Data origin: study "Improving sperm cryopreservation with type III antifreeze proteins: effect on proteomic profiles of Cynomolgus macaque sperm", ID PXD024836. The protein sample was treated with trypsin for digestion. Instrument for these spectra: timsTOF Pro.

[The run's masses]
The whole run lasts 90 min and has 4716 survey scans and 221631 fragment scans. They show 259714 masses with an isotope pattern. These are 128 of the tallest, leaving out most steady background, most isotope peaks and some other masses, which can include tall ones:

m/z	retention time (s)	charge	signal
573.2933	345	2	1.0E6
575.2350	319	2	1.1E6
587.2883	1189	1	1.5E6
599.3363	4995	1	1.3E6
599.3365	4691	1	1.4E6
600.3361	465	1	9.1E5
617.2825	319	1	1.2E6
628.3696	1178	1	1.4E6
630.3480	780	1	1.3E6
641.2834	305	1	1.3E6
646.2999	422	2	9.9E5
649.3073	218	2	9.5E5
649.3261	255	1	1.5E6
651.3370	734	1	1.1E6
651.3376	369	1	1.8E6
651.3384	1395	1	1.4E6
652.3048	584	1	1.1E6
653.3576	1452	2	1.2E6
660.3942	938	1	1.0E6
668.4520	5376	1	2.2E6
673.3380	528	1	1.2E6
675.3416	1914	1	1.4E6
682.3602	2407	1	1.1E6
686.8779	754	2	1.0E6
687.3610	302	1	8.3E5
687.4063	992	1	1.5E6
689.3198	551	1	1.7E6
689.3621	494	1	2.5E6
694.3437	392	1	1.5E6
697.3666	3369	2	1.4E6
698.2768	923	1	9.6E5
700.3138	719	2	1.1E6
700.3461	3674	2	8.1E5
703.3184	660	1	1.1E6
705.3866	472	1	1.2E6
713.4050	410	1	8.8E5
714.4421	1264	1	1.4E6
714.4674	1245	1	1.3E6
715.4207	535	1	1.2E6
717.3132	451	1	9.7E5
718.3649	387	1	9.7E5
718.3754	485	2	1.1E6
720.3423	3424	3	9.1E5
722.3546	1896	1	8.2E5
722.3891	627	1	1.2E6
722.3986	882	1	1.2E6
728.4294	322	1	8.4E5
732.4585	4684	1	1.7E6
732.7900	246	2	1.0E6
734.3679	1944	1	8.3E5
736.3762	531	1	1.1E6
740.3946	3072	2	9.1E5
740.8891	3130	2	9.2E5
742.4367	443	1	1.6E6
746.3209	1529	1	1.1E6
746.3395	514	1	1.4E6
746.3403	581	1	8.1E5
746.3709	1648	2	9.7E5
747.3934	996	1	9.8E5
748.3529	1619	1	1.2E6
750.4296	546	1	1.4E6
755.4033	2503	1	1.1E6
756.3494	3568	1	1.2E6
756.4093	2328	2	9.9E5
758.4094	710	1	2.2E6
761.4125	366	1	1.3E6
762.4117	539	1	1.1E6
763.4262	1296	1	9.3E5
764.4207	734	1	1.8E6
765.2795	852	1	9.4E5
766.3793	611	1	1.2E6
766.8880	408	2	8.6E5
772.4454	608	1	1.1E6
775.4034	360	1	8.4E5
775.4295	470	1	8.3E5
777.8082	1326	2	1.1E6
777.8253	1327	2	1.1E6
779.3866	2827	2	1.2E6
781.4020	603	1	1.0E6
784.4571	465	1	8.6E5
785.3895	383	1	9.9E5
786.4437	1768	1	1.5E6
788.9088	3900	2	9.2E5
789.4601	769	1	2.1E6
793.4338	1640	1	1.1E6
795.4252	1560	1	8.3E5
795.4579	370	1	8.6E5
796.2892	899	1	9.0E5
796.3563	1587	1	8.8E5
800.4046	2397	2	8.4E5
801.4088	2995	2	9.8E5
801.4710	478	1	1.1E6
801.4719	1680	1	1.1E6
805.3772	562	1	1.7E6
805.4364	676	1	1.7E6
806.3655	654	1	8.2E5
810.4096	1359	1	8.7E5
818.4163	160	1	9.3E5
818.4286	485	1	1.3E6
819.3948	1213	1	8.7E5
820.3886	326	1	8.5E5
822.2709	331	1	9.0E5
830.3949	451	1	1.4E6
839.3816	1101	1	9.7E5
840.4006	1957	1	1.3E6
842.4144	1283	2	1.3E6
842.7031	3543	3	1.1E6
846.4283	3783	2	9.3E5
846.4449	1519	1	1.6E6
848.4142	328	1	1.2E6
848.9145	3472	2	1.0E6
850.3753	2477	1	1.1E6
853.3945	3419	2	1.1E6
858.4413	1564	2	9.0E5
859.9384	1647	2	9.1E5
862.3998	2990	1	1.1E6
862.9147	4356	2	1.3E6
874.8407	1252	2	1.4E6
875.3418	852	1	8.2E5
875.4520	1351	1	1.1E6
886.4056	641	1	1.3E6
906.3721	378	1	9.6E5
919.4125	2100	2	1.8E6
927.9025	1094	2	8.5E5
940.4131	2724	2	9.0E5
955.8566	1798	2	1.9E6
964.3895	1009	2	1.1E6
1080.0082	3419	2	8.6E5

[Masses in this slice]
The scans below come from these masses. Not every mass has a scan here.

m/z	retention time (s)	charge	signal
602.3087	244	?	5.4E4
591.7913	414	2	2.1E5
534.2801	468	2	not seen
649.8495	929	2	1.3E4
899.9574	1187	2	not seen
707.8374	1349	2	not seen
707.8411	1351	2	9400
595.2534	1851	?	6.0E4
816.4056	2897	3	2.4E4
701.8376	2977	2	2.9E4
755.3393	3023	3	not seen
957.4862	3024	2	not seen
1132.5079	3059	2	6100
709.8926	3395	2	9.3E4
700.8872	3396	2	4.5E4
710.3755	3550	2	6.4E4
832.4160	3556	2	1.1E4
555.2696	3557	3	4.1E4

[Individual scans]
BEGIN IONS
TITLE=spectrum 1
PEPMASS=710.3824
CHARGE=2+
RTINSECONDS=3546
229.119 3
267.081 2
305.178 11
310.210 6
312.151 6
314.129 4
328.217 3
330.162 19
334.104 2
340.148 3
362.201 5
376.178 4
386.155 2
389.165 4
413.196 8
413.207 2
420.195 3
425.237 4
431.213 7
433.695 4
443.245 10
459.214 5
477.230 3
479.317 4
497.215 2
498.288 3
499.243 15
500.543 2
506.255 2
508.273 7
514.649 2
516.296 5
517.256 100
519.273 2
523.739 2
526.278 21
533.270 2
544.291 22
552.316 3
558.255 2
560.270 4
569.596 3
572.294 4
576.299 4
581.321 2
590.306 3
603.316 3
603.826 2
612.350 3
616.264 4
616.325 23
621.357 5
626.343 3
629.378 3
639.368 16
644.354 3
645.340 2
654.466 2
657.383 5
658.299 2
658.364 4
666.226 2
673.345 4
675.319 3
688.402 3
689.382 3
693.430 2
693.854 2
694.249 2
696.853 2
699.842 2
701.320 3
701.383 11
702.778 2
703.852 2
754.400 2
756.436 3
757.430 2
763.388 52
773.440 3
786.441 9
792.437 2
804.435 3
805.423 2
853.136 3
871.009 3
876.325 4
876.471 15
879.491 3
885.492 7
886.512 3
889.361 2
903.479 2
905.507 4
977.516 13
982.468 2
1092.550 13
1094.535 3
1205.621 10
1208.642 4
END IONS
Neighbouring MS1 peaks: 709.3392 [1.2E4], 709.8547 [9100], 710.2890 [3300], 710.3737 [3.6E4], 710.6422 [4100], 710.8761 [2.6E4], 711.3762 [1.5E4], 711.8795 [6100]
Interpretation: LTLDTIFVPN[Deamidated]TGK [98%]
Ion assignments: 517.256 = y5+, 763.388 = y7+, 616.325 = y6+, 544.291 = b5+, 526.278 = b5-H2O+, 330.162 = internal-TLD, 639.368 = b6-H2O+, 876.471 = y8+, 499.243 = y5-H2O+, 1092.550 = y10+, 977.516 = y9+, 305.178 = y3+, 701.383 = precursor-H2O++, 443.245 = b4+, 1205.621 = y11+, 413.196 = internal-VPN[Deamidated]T, 885.492 = b8-H2O+, 312.151 = internal-VPN[Deamidated], 310.210 = b3-H2O+, 362.201 = internal-TIF, 516.296 = a5+, 314.129 = internal-PN[Deamidated]T, 425.237 = b4-H2O+, 477.230 = internal-DTIF, 328.217 = b3+, 804.435 = b7+, 603.316 = y11++

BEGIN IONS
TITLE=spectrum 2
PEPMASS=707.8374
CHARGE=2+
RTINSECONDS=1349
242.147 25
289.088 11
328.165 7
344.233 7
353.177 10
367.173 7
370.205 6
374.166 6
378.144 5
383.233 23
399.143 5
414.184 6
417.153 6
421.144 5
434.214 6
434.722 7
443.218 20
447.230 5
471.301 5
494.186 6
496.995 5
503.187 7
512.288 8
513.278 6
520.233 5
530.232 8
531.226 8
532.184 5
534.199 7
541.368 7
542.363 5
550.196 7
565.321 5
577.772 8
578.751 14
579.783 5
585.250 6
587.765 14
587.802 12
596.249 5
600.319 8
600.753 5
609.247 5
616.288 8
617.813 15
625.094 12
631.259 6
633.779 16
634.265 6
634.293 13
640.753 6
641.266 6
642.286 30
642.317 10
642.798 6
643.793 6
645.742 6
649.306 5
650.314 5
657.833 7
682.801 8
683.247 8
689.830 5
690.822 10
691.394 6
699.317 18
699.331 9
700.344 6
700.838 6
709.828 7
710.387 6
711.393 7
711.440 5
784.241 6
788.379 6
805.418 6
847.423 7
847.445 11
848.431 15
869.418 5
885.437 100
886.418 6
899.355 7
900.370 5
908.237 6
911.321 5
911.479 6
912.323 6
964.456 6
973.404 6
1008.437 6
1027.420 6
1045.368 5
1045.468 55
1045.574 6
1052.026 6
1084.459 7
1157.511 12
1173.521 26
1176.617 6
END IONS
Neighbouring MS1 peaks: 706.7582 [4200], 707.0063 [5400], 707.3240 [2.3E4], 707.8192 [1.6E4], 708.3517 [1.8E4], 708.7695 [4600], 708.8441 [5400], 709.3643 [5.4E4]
Interpretation: LQQC[Carbamidomethyl]PFEEHVK [99%]
Ion assignments: 885.437 = y7+, 1045.468 = y8+, 642.286 = y10-H2O++, 1173.521 = y9+, 242.147 = b2+, 383.233 = y3+, 443.218 = y7++, 699.317 = precursor-NH3++, 578.751 = y9-NH3++, 353.177 = b3-NH3+, 530.232 = b4+, 534.199 = internal-C[Carbamidomethyl]PFE, 417.153 = internal-QQC[Carbamidomethyl], 585.250 = b9++, 374.166 = internal-PFE, 434.214 = y7-H2O++, 788.379 = y6+, 370.205 = b3+

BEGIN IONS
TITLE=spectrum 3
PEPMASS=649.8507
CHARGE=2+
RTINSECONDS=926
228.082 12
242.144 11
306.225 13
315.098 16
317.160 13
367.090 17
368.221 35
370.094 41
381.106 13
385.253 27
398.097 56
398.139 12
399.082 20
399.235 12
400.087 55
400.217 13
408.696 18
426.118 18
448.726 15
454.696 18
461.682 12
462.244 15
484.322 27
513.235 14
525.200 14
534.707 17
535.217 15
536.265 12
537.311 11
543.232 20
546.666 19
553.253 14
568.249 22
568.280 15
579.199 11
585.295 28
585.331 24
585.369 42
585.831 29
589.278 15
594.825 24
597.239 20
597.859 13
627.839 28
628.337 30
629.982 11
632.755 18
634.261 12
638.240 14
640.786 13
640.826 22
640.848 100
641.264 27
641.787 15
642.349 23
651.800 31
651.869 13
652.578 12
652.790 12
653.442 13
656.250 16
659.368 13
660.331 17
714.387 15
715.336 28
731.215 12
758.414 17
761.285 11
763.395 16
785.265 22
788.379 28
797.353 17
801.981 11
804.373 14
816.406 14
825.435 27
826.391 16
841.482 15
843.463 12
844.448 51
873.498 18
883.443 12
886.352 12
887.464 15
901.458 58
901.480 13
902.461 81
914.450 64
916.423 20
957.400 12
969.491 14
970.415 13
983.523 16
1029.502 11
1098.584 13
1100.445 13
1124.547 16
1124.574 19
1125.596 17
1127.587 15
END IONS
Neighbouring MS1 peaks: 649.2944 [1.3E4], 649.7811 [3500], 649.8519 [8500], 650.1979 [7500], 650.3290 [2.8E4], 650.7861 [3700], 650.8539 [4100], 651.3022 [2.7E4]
Interpretation: EGIREETVPLR [99%]
Ion assignments: 640.848 = precursor-H2O++, 914.450 = b8+, 585.369 = y5+, 585.831 = y10++ isotope, 585.295 = b5+, 825.435 = y7-H2O+, 484.322 = y4+, 385.253 = y3+, 585.331 = y10++, 1124.574 = b10+, 448.726 = b8-H2O++

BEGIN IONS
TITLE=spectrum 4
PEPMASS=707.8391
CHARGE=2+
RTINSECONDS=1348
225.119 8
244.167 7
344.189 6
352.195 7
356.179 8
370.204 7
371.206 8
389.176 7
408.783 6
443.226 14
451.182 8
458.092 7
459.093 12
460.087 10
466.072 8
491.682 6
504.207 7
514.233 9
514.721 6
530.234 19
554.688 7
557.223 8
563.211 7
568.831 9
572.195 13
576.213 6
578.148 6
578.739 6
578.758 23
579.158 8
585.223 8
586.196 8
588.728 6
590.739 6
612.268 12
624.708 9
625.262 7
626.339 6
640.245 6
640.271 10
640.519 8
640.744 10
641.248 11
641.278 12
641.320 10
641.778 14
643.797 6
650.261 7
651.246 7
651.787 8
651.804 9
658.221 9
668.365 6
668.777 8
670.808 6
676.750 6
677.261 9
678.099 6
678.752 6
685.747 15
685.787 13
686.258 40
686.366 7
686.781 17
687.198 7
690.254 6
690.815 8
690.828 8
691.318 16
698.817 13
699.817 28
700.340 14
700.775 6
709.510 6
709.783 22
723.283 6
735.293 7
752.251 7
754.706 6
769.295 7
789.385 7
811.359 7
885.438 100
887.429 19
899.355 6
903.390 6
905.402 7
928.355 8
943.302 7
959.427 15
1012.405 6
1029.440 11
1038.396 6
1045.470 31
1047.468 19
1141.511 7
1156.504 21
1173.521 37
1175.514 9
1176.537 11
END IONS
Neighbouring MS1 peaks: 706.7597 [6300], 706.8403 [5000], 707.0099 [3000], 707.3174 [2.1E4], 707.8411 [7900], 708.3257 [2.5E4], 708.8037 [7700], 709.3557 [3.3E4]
Same precursor as scan 2 and at about the same time. Recurring here: scan 2's b3+, b4+, y7+, y7++, y8+ and y9+.
Interpretation: LQQC[Carbamidomethyl]PFEEHVK [98%]
Ion assignments: 885.438 = y7+, 1173.521 = y9+, 1045.470 = y8+, 578.758 = y9-NH3++, 1156.504 = y9-NH3+, 530.234 = b4+, 443.226 = y7++, 641.320 = y5+, 640.271 = internal-PFEEH, 514.233 = y8-H2O++, 225.119 = b2-NH3+, 370.204 = b3+, 352.195 = b3-H2O+, 514.721 = y8-NH3++, 903.390 = b7+

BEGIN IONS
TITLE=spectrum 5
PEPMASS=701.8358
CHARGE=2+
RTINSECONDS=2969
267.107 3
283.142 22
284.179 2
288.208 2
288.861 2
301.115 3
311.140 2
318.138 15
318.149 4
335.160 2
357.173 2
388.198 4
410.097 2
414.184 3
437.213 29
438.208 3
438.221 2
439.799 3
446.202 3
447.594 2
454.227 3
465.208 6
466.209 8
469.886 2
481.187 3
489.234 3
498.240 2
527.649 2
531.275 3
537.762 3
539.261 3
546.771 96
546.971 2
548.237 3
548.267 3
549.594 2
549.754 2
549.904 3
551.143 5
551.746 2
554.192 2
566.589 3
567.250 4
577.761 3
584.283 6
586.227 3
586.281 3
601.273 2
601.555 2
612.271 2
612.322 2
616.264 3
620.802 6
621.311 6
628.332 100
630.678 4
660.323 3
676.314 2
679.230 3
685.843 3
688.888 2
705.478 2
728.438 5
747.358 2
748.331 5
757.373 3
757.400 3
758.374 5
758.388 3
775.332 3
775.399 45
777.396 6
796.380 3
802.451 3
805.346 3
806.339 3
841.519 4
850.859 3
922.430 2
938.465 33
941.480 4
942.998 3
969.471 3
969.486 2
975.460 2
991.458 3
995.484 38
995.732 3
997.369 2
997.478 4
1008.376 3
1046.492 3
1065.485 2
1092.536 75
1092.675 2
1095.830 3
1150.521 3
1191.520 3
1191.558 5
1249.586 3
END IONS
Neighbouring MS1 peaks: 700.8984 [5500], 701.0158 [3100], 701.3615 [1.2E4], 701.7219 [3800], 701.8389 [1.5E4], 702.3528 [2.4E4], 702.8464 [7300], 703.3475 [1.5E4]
Interpretation: YFPGYFPNELR [99%]
Ion assignments: 628.332 = y5+, 546.771 = y9++, 1092.536 = y9+, 775.399 = y6+, 995.484 = y8+, 938.465 = y7+, 437.213 = a4+, 283.142 = a2+, 465.208 = b4+, 758.374 = y6-NH3+, 388.198 = y6++, 537.762 = y9-H2O++, 489.234 = y8-H2O++, 775.332 = b6+, 454.227 = internal-PNEL, 757.400 = y6-H2O+, 531.275 = y4+, 311.140 = b2+, 498.240 = y8++, 357.173 = internal-NEL

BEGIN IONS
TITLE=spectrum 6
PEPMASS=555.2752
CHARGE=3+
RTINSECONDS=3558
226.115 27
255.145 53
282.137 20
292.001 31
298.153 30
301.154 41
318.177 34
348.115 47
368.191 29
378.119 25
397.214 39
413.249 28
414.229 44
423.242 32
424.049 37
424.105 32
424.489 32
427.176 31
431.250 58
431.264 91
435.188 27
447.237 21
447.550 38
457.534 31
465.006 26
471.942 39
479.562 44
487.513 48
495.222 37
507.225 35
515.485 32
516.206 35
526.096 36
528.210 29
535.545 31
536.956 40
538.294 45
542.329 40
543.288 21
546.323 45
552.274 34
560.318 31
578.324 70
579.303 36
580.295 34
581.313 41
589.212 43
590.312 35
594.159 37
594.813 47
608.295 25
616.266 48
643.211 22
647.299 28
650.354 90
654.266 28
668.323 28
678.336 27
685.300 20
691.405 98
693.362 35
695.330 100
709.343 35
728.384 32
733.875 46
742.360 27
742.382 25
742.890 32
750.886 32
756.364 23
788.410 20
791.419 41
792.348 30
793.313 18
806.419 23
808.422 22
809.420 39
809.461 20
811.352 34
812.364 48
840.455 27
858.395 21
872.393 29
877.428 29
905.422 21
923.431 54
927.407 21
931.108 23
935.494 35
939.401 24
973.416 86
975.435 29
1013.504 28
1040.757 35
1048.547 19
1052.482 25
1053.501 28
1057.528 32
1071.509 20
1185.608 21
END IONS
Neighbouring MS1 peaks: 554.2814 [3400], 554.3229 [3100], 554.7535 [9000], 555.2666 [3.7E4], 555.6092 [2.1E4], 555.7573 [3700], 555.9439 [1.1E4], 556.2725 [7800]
Interpretation: YDSLHLEDLFIGNK [99%]
Ion assignments: 691.405 = y6+, 431.264 = y4+, 973.416 = b8+, 578.324 = y5+, 616.266 = b5+, 348.115 = b3-H2O+, 414.229 = y4-NH3+, 301.154 = y3-NH3+, 693.362 = y12++, 935.494 = y8+, 318.177 = y3+, 750.886 = y13++, 742.890 = y13-NH3++ isotope, 413.249 = y4-H2O+, 608.295 = b10-H2O++, 742.382 = y13-NH3++, 806.419 = y7+, 858.395 = b7+, 1185.608 = y10+, 788.410 = y7-H2O+, 1048.547 = y9+

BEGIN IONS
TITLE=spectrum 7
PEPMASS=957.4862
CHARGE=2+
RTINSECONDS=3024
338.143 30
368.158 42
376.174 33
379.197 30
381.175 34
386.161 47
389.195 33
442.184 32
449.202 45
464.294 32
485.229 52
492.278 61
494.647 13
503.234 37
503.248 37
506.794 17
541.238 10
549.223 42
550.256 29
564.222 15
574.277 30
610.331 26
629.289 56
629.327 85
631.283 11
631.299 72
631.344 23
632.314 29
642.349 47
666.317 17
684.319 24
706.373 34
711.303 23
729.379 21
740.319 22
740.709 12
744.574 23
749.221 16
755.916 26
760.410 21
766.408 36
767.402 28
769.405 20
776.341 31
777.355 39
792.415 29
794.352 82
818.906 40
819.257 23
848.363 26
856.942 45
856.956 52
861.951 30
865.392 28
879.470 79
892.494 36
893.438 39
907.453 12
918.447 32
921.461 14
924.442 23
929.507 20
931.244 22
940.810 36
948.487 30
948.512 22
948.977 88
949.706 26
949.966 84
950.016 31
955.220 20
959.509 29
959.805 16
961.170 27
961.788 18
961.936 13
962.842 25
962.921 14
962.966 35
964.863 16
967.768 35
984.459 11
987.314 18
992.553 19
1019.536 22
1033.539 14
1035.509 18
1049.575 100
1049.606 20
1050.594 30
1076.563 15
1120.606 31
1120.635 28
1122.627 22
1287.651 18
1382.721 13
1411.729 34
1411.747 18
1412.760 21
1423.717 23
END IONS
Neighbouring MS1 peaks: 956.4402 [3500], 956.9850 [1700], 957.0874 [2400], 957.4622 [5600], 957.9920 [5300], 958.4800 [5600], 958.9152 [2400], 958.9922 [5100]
Interpretation: NSTTVQYAGLLHHLTMK [99%]
Ion assignments: 948.977 = precursor-NH3++, 794.352 = b7+, 879.470 = y7+, 631.299 = b6+, 492.278 = y4+, 485.229 = b5-H2O+, 856.956 = y15++, 386.161 = b4-H2O+, 642.349 = y11++, 818.906 = b15++, 777.355 = b7-NH3+, 503.248 = b5+, 766.408 = y6+, 706.373 = y12++, 776.341 = b7-H2O+, 379.197 = y3+, 948.487 = precursor-H2O++, 865.392 = b8+, 1120.635 = y10+, 755.916 = y13++, 848.363 = b8-NH3+, 1412.760 = y12+ isotope, 1049.606 = y9+, 992.553 = y8+, 1411.747 = y12+, 1035.509 = b10+

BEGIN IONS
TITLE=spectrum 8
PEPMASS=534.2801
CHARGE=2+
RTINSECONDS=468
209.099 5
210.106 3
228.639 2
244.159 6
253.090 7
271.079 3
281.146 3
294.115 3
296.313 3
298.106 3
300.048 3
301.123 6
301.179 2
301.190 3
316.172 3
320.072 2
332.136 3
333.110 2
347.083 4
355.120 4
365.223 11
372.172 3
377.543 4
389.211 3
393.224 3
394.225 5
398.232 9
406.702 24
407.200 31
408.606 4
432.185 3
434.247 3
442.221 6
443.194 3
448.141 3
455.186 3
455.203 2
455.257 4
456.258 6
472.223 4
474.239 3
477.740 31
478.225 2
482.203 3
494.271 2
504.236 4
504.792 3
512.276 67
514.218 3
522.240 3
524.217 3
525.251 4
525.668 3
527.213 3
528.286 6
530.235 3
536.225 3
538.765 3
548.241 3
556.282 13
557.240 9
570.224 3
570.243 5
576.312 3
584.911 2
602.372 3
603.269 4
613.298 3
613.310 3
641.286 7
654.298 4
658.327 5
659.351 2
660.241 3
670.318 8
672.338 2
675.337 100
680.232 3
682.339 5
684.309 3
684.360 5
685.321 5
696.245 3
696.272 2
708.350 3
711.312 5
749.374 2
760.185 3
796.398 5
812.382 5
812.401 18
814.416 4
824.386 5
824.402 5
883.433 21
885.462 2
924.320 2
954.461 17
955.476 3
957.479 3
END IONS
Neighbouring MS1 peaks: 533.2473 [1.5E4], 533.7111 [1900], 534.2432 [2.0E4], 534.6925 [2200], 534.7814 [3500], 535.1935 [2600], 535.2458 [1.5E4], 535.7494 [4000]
Interpretation: IAAHYGGPGPK [99%]
Ion assignments: 675.337 = y7+, 512.276 = y6+, 477.740 = y10++, 406.702 = y8++, 883.433 = y9+, 812.401 = y8+, 954.461 = y10+, 556.282 = b5+, 365.223 = a4+, 398.232 = y4+, 670.318 = b7+, 442.221 = y9++, 244.159 = y2+, 528.286 = a5+, 824.402 = b9+, 796.398 = a9+, 658.327 = y7-NH3+, 455.257 = y5+, 301.190 = y3+, 393.224 = b4+, 613.310 = b6+, 749.374 = b8-H2O+

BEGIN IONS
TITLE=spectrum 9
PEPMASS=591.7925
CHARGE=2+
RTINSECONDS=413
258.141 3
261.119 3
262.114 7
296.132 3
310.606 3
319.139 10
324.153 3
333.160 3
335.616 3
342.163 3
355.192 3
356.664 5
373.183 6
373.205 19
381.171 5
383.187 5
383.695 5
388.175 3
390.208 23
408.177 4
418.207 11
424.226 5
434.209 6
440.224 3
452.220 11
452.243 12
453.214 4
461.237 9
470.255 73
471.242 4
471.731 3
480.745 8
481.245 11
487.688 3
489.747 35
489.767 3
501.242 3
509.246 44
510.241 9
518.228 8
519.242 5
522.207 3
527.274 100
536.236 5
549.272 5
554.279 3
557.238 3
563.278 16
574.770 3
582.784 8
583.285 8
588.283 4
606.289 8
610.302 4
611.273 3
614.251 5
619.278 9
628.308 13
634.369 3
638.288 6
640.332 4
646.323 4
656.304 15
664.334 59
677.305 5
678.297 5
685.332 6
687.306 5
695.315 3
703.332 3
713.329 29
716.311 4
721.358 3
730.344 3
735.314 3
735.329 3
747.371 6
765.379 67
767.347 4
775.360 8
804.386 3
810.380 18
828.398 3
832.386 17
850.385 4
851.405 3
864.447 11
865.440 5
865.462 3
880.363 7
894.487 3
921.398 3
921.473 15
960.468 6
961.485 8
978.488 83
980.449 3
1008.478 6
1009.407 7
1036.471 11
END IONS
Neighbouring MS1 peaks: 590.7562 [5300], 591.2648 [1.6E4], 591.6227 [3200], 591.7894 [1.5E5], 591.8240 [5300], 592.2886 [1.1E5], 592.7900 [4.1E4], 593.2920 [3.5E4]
Interpretation: GFGGVTHGPPEK [99%]
Ion assignments: 527.274 = y5+, 978.488 = y10+, 470.255 = y4+, 765.379 = y7+, 664.334 = y6+, 489.747 = y10++, 713.329 = b8+, 390.208 = a5+, 373.205 = y3+, 810.380 = b9+, 563.278 = y11++, 656.304 = b7+, 921.473 = y9+, 628.308 = a7+, 452.243 = y4-H2O+, 418.207 = b5+, 864.447 = y8+, 1036.471 = b11+, 319.139 = b4+, 461.237 = y9++, 583.285 = precursor-NH3++, 480.745 = y10-H2O++, 582.784 = precursor-H2O++, 262.114 = b3+, 1008.478 = a11+, 685.332 = a8+, 747.371 = y7-H2O+, 960.468 = y10-H2O+, 381.171 = internal-GPPE, 646.323 = y6-H2O+, 695.315 = b8-H2O+, 258.141 = y2-H2O+, 296.132 = internal-THG, 554.279 = y11-H2O++, 501.242 = b6-H2O+, 355.192 = y3-H2O+, 324.153 = y6-NH3++

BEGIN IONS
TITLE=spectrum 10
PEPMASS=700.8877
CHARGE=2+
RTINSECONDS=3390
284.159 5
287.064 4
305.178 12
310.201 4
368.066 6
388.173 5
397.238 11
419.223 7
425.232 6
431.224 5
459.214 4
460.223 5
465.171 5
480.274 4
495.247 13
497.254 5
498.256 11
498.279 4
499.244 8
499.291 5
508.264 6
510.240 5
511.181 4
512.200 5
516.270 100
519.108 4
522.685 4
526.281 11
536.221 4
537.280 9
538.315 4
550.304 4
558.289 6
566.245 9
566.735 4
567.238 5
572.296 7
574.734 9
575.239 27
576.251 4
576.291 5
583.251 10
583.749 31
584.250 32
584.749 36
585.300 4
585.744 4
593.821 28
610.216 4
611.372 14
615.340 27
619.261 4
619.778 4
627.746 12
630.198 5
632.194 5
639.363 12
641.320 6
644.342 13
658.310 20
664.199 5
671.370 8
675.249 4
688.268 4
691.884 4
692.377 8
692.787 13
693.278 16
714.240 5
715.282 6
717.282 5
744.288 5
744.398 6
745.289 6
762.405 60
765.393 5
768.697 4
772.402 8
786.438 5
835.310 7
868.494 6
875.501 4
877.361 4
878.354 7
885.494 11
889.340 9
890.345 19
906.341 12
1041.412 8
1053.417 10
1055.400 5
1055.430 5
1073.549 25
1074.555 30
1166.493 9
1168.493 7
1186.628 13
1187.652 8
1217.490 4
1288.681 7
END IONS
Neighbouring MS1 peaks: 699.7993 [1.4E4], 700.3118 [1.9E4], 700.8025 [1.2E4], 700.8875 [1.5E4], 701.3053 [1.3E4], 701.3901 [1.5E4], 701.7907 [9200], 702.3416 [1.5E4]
Compared with scan 1, the neutral mass is about 18.99 Da lighter. Recurring here: scan 1's y3+. Shifted by that mass, divided by the ion's charge: that scan's y10+ to 1073.549, y11+ to 1186.628, y11++ to 593.821.
Interpretation: LTLD[Dehydrated]TIFVPNTGK [65%]; LTLDT[Dehydrated]IFVPNTGK [25%]
Ion assignments (first sequence): 516.270 = y5+, 762.405 = y7+, 1074.555 = y10+ isotope, 593.821 = y11++, 615.340 = y6+, 1073.549 = y10+, 611.372 = a6+, 644.342 = y12++, 1186.628 = y11+, 639.363 = b6+, 305.178 = y3+, 526.281 = b5+, 885.494 = b8+, 397.238 = a4+, 498.256 = y5-H2O+, 537.280 = y10++, 499.244 = y5-NH3+, 692.377 = precursor-NH3++, 419.223 = y4+, 425.232 = b4+, 508.264 = b5-H2O+, 744.398 = y7-H2O+, 786.438 = b7+, 875.501 = y8+, 585.300 = y11-NH3++, 691.884 = precursor-H2O++

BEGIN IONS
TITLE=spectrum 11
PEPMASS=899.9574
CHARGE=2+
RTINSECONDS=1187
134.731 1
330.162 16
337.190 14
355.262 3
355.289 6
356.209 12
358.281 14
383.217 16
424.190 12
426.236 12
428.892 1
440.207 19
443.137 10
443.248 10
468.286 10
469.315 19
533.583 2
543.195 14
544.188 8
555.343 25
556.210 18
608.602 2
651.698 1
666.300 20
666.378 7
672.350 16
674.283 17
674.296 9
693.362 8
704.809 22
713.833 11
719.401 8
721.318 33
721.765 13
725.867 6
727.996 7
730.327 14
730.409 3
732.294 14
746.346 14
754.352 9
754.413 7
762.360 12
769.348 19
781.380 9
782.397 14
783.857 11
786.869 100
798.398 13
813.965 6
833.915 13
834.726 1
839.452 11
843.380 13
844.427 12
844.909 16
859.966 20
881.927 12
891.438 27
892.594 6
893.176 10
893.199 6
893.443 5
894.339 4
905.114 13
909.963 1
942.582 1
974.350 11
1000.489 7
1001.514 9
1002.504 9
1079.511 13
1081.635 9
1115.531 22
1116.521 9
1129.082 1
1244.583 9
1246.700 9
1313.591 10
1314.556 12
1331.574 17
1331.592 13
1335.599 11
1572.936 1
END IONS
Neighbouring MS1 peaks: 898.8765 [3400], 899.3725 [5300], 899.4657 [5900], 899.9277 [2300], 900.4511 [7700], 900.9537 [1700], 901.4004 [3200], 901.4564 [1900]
Interpretation: LLLQSEDTTQDSLHAK [99%]
Ion assignments: 786.869 = y14++, 721.318 = y13-H2O++, 891.438 = precursor-NH3++, 555.343 = b5+, 666.300 = y12++, 730.327 = y13++, 798.398 = y7+, 1331.592 = y12+, 1314.556 = y12-NH3+, 468.286 = y4+, 1313.591 = y12-H2O+, 781.380 = y7-NH3+, 1244.583 = b11+, 666.378 = b6-H2O+, 1000.489 = y9+

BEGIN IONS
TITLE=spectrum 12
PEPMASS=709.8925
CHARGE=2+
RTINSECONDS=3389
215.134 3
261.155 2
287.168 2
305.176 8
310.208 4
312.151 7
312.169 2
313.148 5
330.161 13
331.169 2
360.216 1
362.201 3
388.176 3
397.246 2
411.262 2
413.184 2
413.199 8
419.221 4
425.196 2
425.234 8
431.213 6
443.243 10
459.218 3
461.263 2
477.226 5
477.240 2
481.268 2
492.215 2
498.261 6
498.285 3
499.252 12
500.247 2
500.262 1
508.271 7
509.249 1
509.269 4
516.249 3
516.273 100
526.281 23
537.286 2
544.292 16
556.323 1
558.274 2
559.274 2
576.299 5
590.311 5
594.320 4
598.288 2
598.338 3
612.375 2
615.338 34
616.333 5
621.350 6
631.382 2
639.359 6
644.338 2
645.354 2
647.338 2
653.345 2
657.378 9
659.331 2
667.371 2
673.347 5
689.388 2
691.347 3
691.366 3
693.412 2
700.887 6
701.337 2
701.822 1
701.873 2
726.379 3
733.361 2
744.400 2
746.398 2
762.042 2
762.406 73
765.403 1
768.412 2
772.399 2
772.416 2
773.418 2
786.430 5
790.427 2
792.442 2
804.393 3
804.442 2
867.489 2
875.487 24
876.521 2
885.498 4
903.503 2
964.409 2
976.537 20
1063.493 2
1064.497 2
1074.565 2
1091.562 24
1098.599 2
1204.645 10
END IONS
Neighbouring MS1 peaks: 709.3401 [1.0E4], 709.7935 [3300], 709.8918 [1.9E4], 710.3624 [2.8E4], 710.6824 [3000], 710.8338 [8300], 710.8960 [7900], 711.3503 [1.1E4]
Relative to scan 1, the neutral mass is about 0.98 Da lighter. Recurring here: scan 1's b4+, b5+, b7+ and y3+. Moved by the same mass: scan 1's y5+ to 516.273, y6+ to 615.338, y7+ to 762.406, y8+ to 875.487, y9+ to 976.537.
Interpretation: LTLDTIFVPNTGK [99%]
Ion assignments: 516.273 = y5+, 762.406 = y7+, 615.338 = y6+, 875.487 = y8+, 1091.562 = y10+, 526.281 = b5-H2O+, 976.537 = y9+, 544.292 = b5+, 330.161 = internal-TLD, 443.243 = b4+, 1204.645 = y11+, 657.378 = b6+, 425.234 = b4-H2O+, 305.176 = y3+, 312.151 = internal-TLD-H2O, 431.213 = internal-TLDT, 700.887 = precursor-H2O++, 498.261 = y5-H2O+, 639.359 = b6-H2O+, 477.226 = internal-DTIF, 786.430 = b7-H2O+, 313.148 = internal-PNT, 885.498 = b8-H2O+, 310.208 = b3-H2O+, 419.221 = y4+, 215.134 = b2+, 362.201 = internal-TIF, 653.345 = y12++, 644.338 = y12-H2O++, 804.442 = b7+, 744.400 = y7-H2O+, 287.168 = y3-H2O+, 261.155 = internal-IF, 903.503 = b8+

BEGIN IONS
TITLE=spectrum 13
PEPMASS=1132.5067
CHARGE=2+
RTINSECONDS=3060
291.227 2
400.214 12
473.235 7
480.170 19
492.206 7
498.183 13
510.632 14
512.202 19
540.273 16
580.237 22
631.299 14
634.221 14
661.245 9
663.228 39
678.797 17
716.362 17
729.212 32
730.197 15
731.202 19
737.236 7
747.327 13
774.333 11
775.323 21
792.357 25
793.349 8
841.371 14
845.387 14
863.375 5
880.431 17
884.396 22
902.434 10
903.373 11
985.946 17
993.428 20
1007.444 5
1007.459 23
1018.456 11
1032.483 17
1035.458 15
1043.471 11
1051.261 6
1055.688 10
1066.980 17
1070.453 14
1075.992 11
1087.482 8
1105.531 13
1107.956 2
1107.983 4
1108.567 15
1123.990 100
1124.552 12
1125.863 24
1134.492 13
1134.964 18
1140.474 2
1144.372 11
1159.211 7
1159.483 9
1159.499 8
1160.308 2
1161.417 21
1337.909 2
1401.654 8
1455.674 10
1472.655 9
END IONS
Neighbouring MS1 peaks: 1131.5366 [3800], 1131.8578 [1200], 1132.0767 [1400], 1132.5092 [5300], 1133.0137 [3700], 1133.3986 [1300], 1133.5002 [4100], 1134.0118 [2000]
Interpretation: YSNDGAALAELEEQAASADKPN [50%]
Ion assignments: 1123.990 = precursor-NH3++, 792.357 = b8+, 1007.459 = y20++, 884.396 = y9-NH3+, 775.323 = b8-NH3+, 480.170 = b4+, 631.299 = y6+, 845.387 = b9-H2O+, 1105.531 = b11+, 774.333 = b8-H2O+, 1455.674 = y14-NH3+, 661.245 = b7-H2O+, 1401.654 = y13+, 473.235 = y4+, 863.375 = b9+

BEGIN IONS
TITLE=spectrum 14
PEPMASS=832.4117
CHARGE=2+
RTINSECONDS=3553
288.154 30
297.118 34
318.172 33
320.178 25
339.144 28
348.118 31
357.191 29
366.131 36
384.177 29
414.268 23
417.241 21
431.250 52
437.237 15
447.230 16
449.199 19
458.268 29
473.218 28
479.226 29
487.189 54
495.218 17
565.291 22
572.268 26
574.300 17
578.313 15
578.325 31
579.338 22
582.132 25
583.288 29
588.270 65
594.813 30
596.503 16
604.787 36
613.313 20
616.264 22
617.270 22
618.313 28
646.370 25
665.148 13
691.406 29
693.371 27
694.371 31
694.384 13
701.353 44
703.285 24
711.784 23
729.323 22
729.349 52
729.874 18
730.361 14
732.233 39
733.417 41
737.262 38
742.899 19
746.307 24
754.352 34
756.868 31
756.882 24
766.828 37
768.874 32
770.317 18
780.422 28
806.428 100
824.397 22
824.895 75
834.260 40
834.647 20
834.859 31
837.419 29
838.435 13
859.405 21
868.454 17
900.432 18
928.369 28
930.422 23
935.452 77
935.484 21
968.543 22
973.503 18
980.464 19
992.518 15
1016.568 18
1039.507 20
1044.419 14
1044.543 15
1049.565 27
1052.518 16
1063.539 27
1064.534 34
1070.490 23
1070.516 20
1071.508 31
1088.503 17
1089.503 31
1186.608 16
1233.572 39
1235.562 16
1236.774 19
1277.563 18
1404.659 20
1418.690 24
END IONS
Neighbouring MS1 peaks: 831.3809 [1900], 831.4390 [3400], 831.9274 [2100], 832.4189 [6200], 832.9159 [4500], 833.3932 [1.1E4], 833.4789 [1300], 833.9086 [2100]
The same neutral mass as scan 6, in a different charge state and at about the same time. Shared peaks include that scan's b5+, y3+, y5+, y6+, y7+, y8+ and y12++.
Interpretation: YDSLHLEDLFIGNK [99%]
Ion assignments: 806.428 = y7+, 588.270 = a5+, 431.250 = y4+, 729.349 = b6+, 701.353 = a6+, 1233.572 = b10+, 366.131 = b3+, 318.172 = y3+, 348.118 = b3-H2O+, 578.325 = y5+, 691.406 = y6+, 693.371 = y12++, 616.264 = b5+, 935.484 = y8+

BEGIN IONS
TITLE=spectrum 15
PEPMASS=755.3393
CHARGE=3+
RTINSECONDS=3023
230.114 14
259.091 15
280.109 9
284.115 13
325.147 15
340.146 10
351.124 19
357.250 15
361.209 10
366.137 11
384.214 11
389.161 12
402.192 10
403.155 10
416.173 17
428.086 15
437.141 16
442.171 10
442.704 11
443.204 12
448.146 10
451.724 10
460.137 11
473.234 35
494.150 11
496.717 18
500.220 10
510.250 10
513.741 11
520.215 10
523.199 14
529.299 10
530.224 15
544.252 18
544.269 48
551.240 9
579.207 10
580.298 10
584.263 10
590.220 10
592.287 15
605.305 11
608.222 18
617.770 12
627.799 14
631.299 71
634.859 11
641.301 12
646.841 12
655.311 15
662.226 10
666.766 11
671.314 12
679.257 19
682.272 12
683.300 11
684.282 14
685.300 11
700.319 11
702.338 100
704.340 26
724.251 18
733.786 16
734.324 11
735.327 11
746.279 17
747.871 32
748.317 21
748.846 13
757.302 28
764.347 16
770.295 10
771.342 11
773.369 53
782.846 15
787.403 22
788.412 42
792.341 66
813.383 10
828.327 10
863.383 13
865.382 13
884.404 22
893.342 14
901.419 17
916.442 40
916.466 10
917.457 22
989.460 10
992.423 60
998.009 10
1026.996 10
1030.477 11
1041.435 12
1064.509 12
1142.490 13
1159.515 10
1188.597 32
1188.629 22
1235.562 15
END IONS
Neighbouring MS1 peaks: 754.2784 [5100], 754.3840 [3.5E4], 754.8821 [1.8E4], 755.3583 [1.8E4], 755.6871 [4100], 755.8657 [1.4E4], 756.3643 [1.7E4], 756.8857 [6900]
Interpretation: YSNDGAALAELEEQAASADKPN [99%]
Ion assignments: 702.338 = y7+, 631.299 = y6+, 792.341 = b8+, 992.423 = b10+, 773.369 = y8+, 544.269 = y5+, 473.234 = y4+, 884.404 = y9-NH3+, 679.257 = b7+, 608.222 = b6+, 901.419 = y9+, 764.347 = a8+, 230.114 = y2+, 627.799 = y12-H2O++, 863.383 = b9+, 1142.490 = y11-NH3+, 443.204 = y9-NH3++ isotope, 442.704 = y9-NH3++, 1030.477 = y10+, 685.300 = y7-NH3+, 590.220 = b6-H2O+, 662.226 = b7-NH3+, 1159.515 = y11+, 402.192 = internal-SADK

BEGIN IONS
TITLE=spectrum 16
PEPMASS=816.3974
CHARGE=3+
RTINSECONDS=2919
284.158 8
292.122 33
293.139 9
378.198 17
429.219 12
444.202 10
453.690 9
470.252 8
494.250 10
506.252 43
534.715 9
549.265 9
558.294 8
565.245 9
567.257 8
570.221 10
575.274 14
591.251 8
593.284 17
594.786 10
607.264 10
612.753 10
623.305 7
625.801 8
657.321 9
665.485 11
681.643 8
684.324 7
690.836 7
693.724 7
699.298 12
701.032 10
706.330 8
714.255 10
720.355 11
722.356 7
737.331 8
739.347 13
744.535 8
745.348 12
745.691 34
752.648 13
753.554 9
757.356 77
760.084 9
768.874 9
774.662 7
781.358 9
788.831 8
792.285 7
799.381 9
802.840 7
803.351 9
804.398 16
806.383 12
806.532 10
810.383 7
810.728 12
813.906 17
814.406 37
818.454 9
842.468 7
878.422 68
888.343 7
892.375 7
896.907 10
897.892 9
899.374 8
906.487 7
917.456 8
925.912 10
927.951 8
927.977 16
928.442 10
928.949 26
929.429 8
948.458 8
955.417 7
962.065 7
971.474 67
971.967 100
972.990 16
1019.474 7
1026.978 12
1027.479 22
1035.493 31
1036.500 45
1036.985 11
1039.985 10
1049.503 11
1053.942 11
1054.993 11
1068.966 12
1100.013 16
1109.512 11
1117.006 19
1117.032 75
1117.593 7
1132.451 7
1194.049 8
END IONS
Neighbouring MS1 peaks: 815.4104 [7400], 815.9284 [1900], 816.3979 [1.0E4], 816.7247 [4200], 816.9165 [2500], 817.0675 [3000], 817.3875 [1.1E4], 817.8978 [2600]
Interpretation: TIYQSVELPETHQMLLQTC[Carbamidomethyl]R [90%]
Ion assignments: 971.967 = y16++ isotope, 757.356 = y12++, 1117.032 = y18++, 878.422 = y14++, 971.474 = y16++, 506.252 = b4+, 1035.493 = y17++, 1027.479 = y17-NH3++ isotope, 593.284 = b5+, 813.906 = y13++, 378.198 = b3+, 575.274 = b5-H2O+, 810.728 = precursor-NH3+++, 1026.978 = y17-NH3++, 1049.503 = y8+, 444.202 = internal-QSVE, 917.456 = b8-NH3+, 927.951 = y15++, 690.836 = b12-H2O++, 810.383 = precursor-H2O+++

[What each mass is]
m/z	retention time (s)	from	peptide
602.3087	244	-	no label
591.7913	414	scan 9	GFGGVTHGPPEK
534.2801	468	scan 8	IAAHYGGPGPK
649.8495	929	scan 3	EGIREETVPLR
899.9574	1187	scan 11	LLLQSEDTTQDSLHAK
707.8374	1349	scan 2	LQQC[Carbamidomethyl]PFEEHVK
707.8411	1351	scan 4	LQQC[Carbamidomethyl]PFEEHVK
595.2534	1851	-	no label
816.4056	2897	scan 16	TIYQSVELPETHQMLLQTC[Carbamidomethyl]R
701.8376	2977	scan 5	YFPGYFPNELR
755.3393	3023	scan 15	YSNDGAALAELEEQAASADKPN
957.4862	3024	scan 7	NSTTVQYAGLLHHLTMK
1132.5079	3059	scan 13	YSNDGAALAELEEQAASADKPN (uncertain)
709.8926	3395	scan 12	LTLDTIFVPNTGK
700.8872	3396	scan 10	LTLD[Dehydrated]TIFVPNTGK (site uncertain)
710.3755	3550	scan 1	LTLDTIFVPN[Deamidated]TGK
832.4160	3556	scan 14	YDSLHLEDLFIGNK
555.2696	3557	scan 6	YDSLHLEDLFIGNK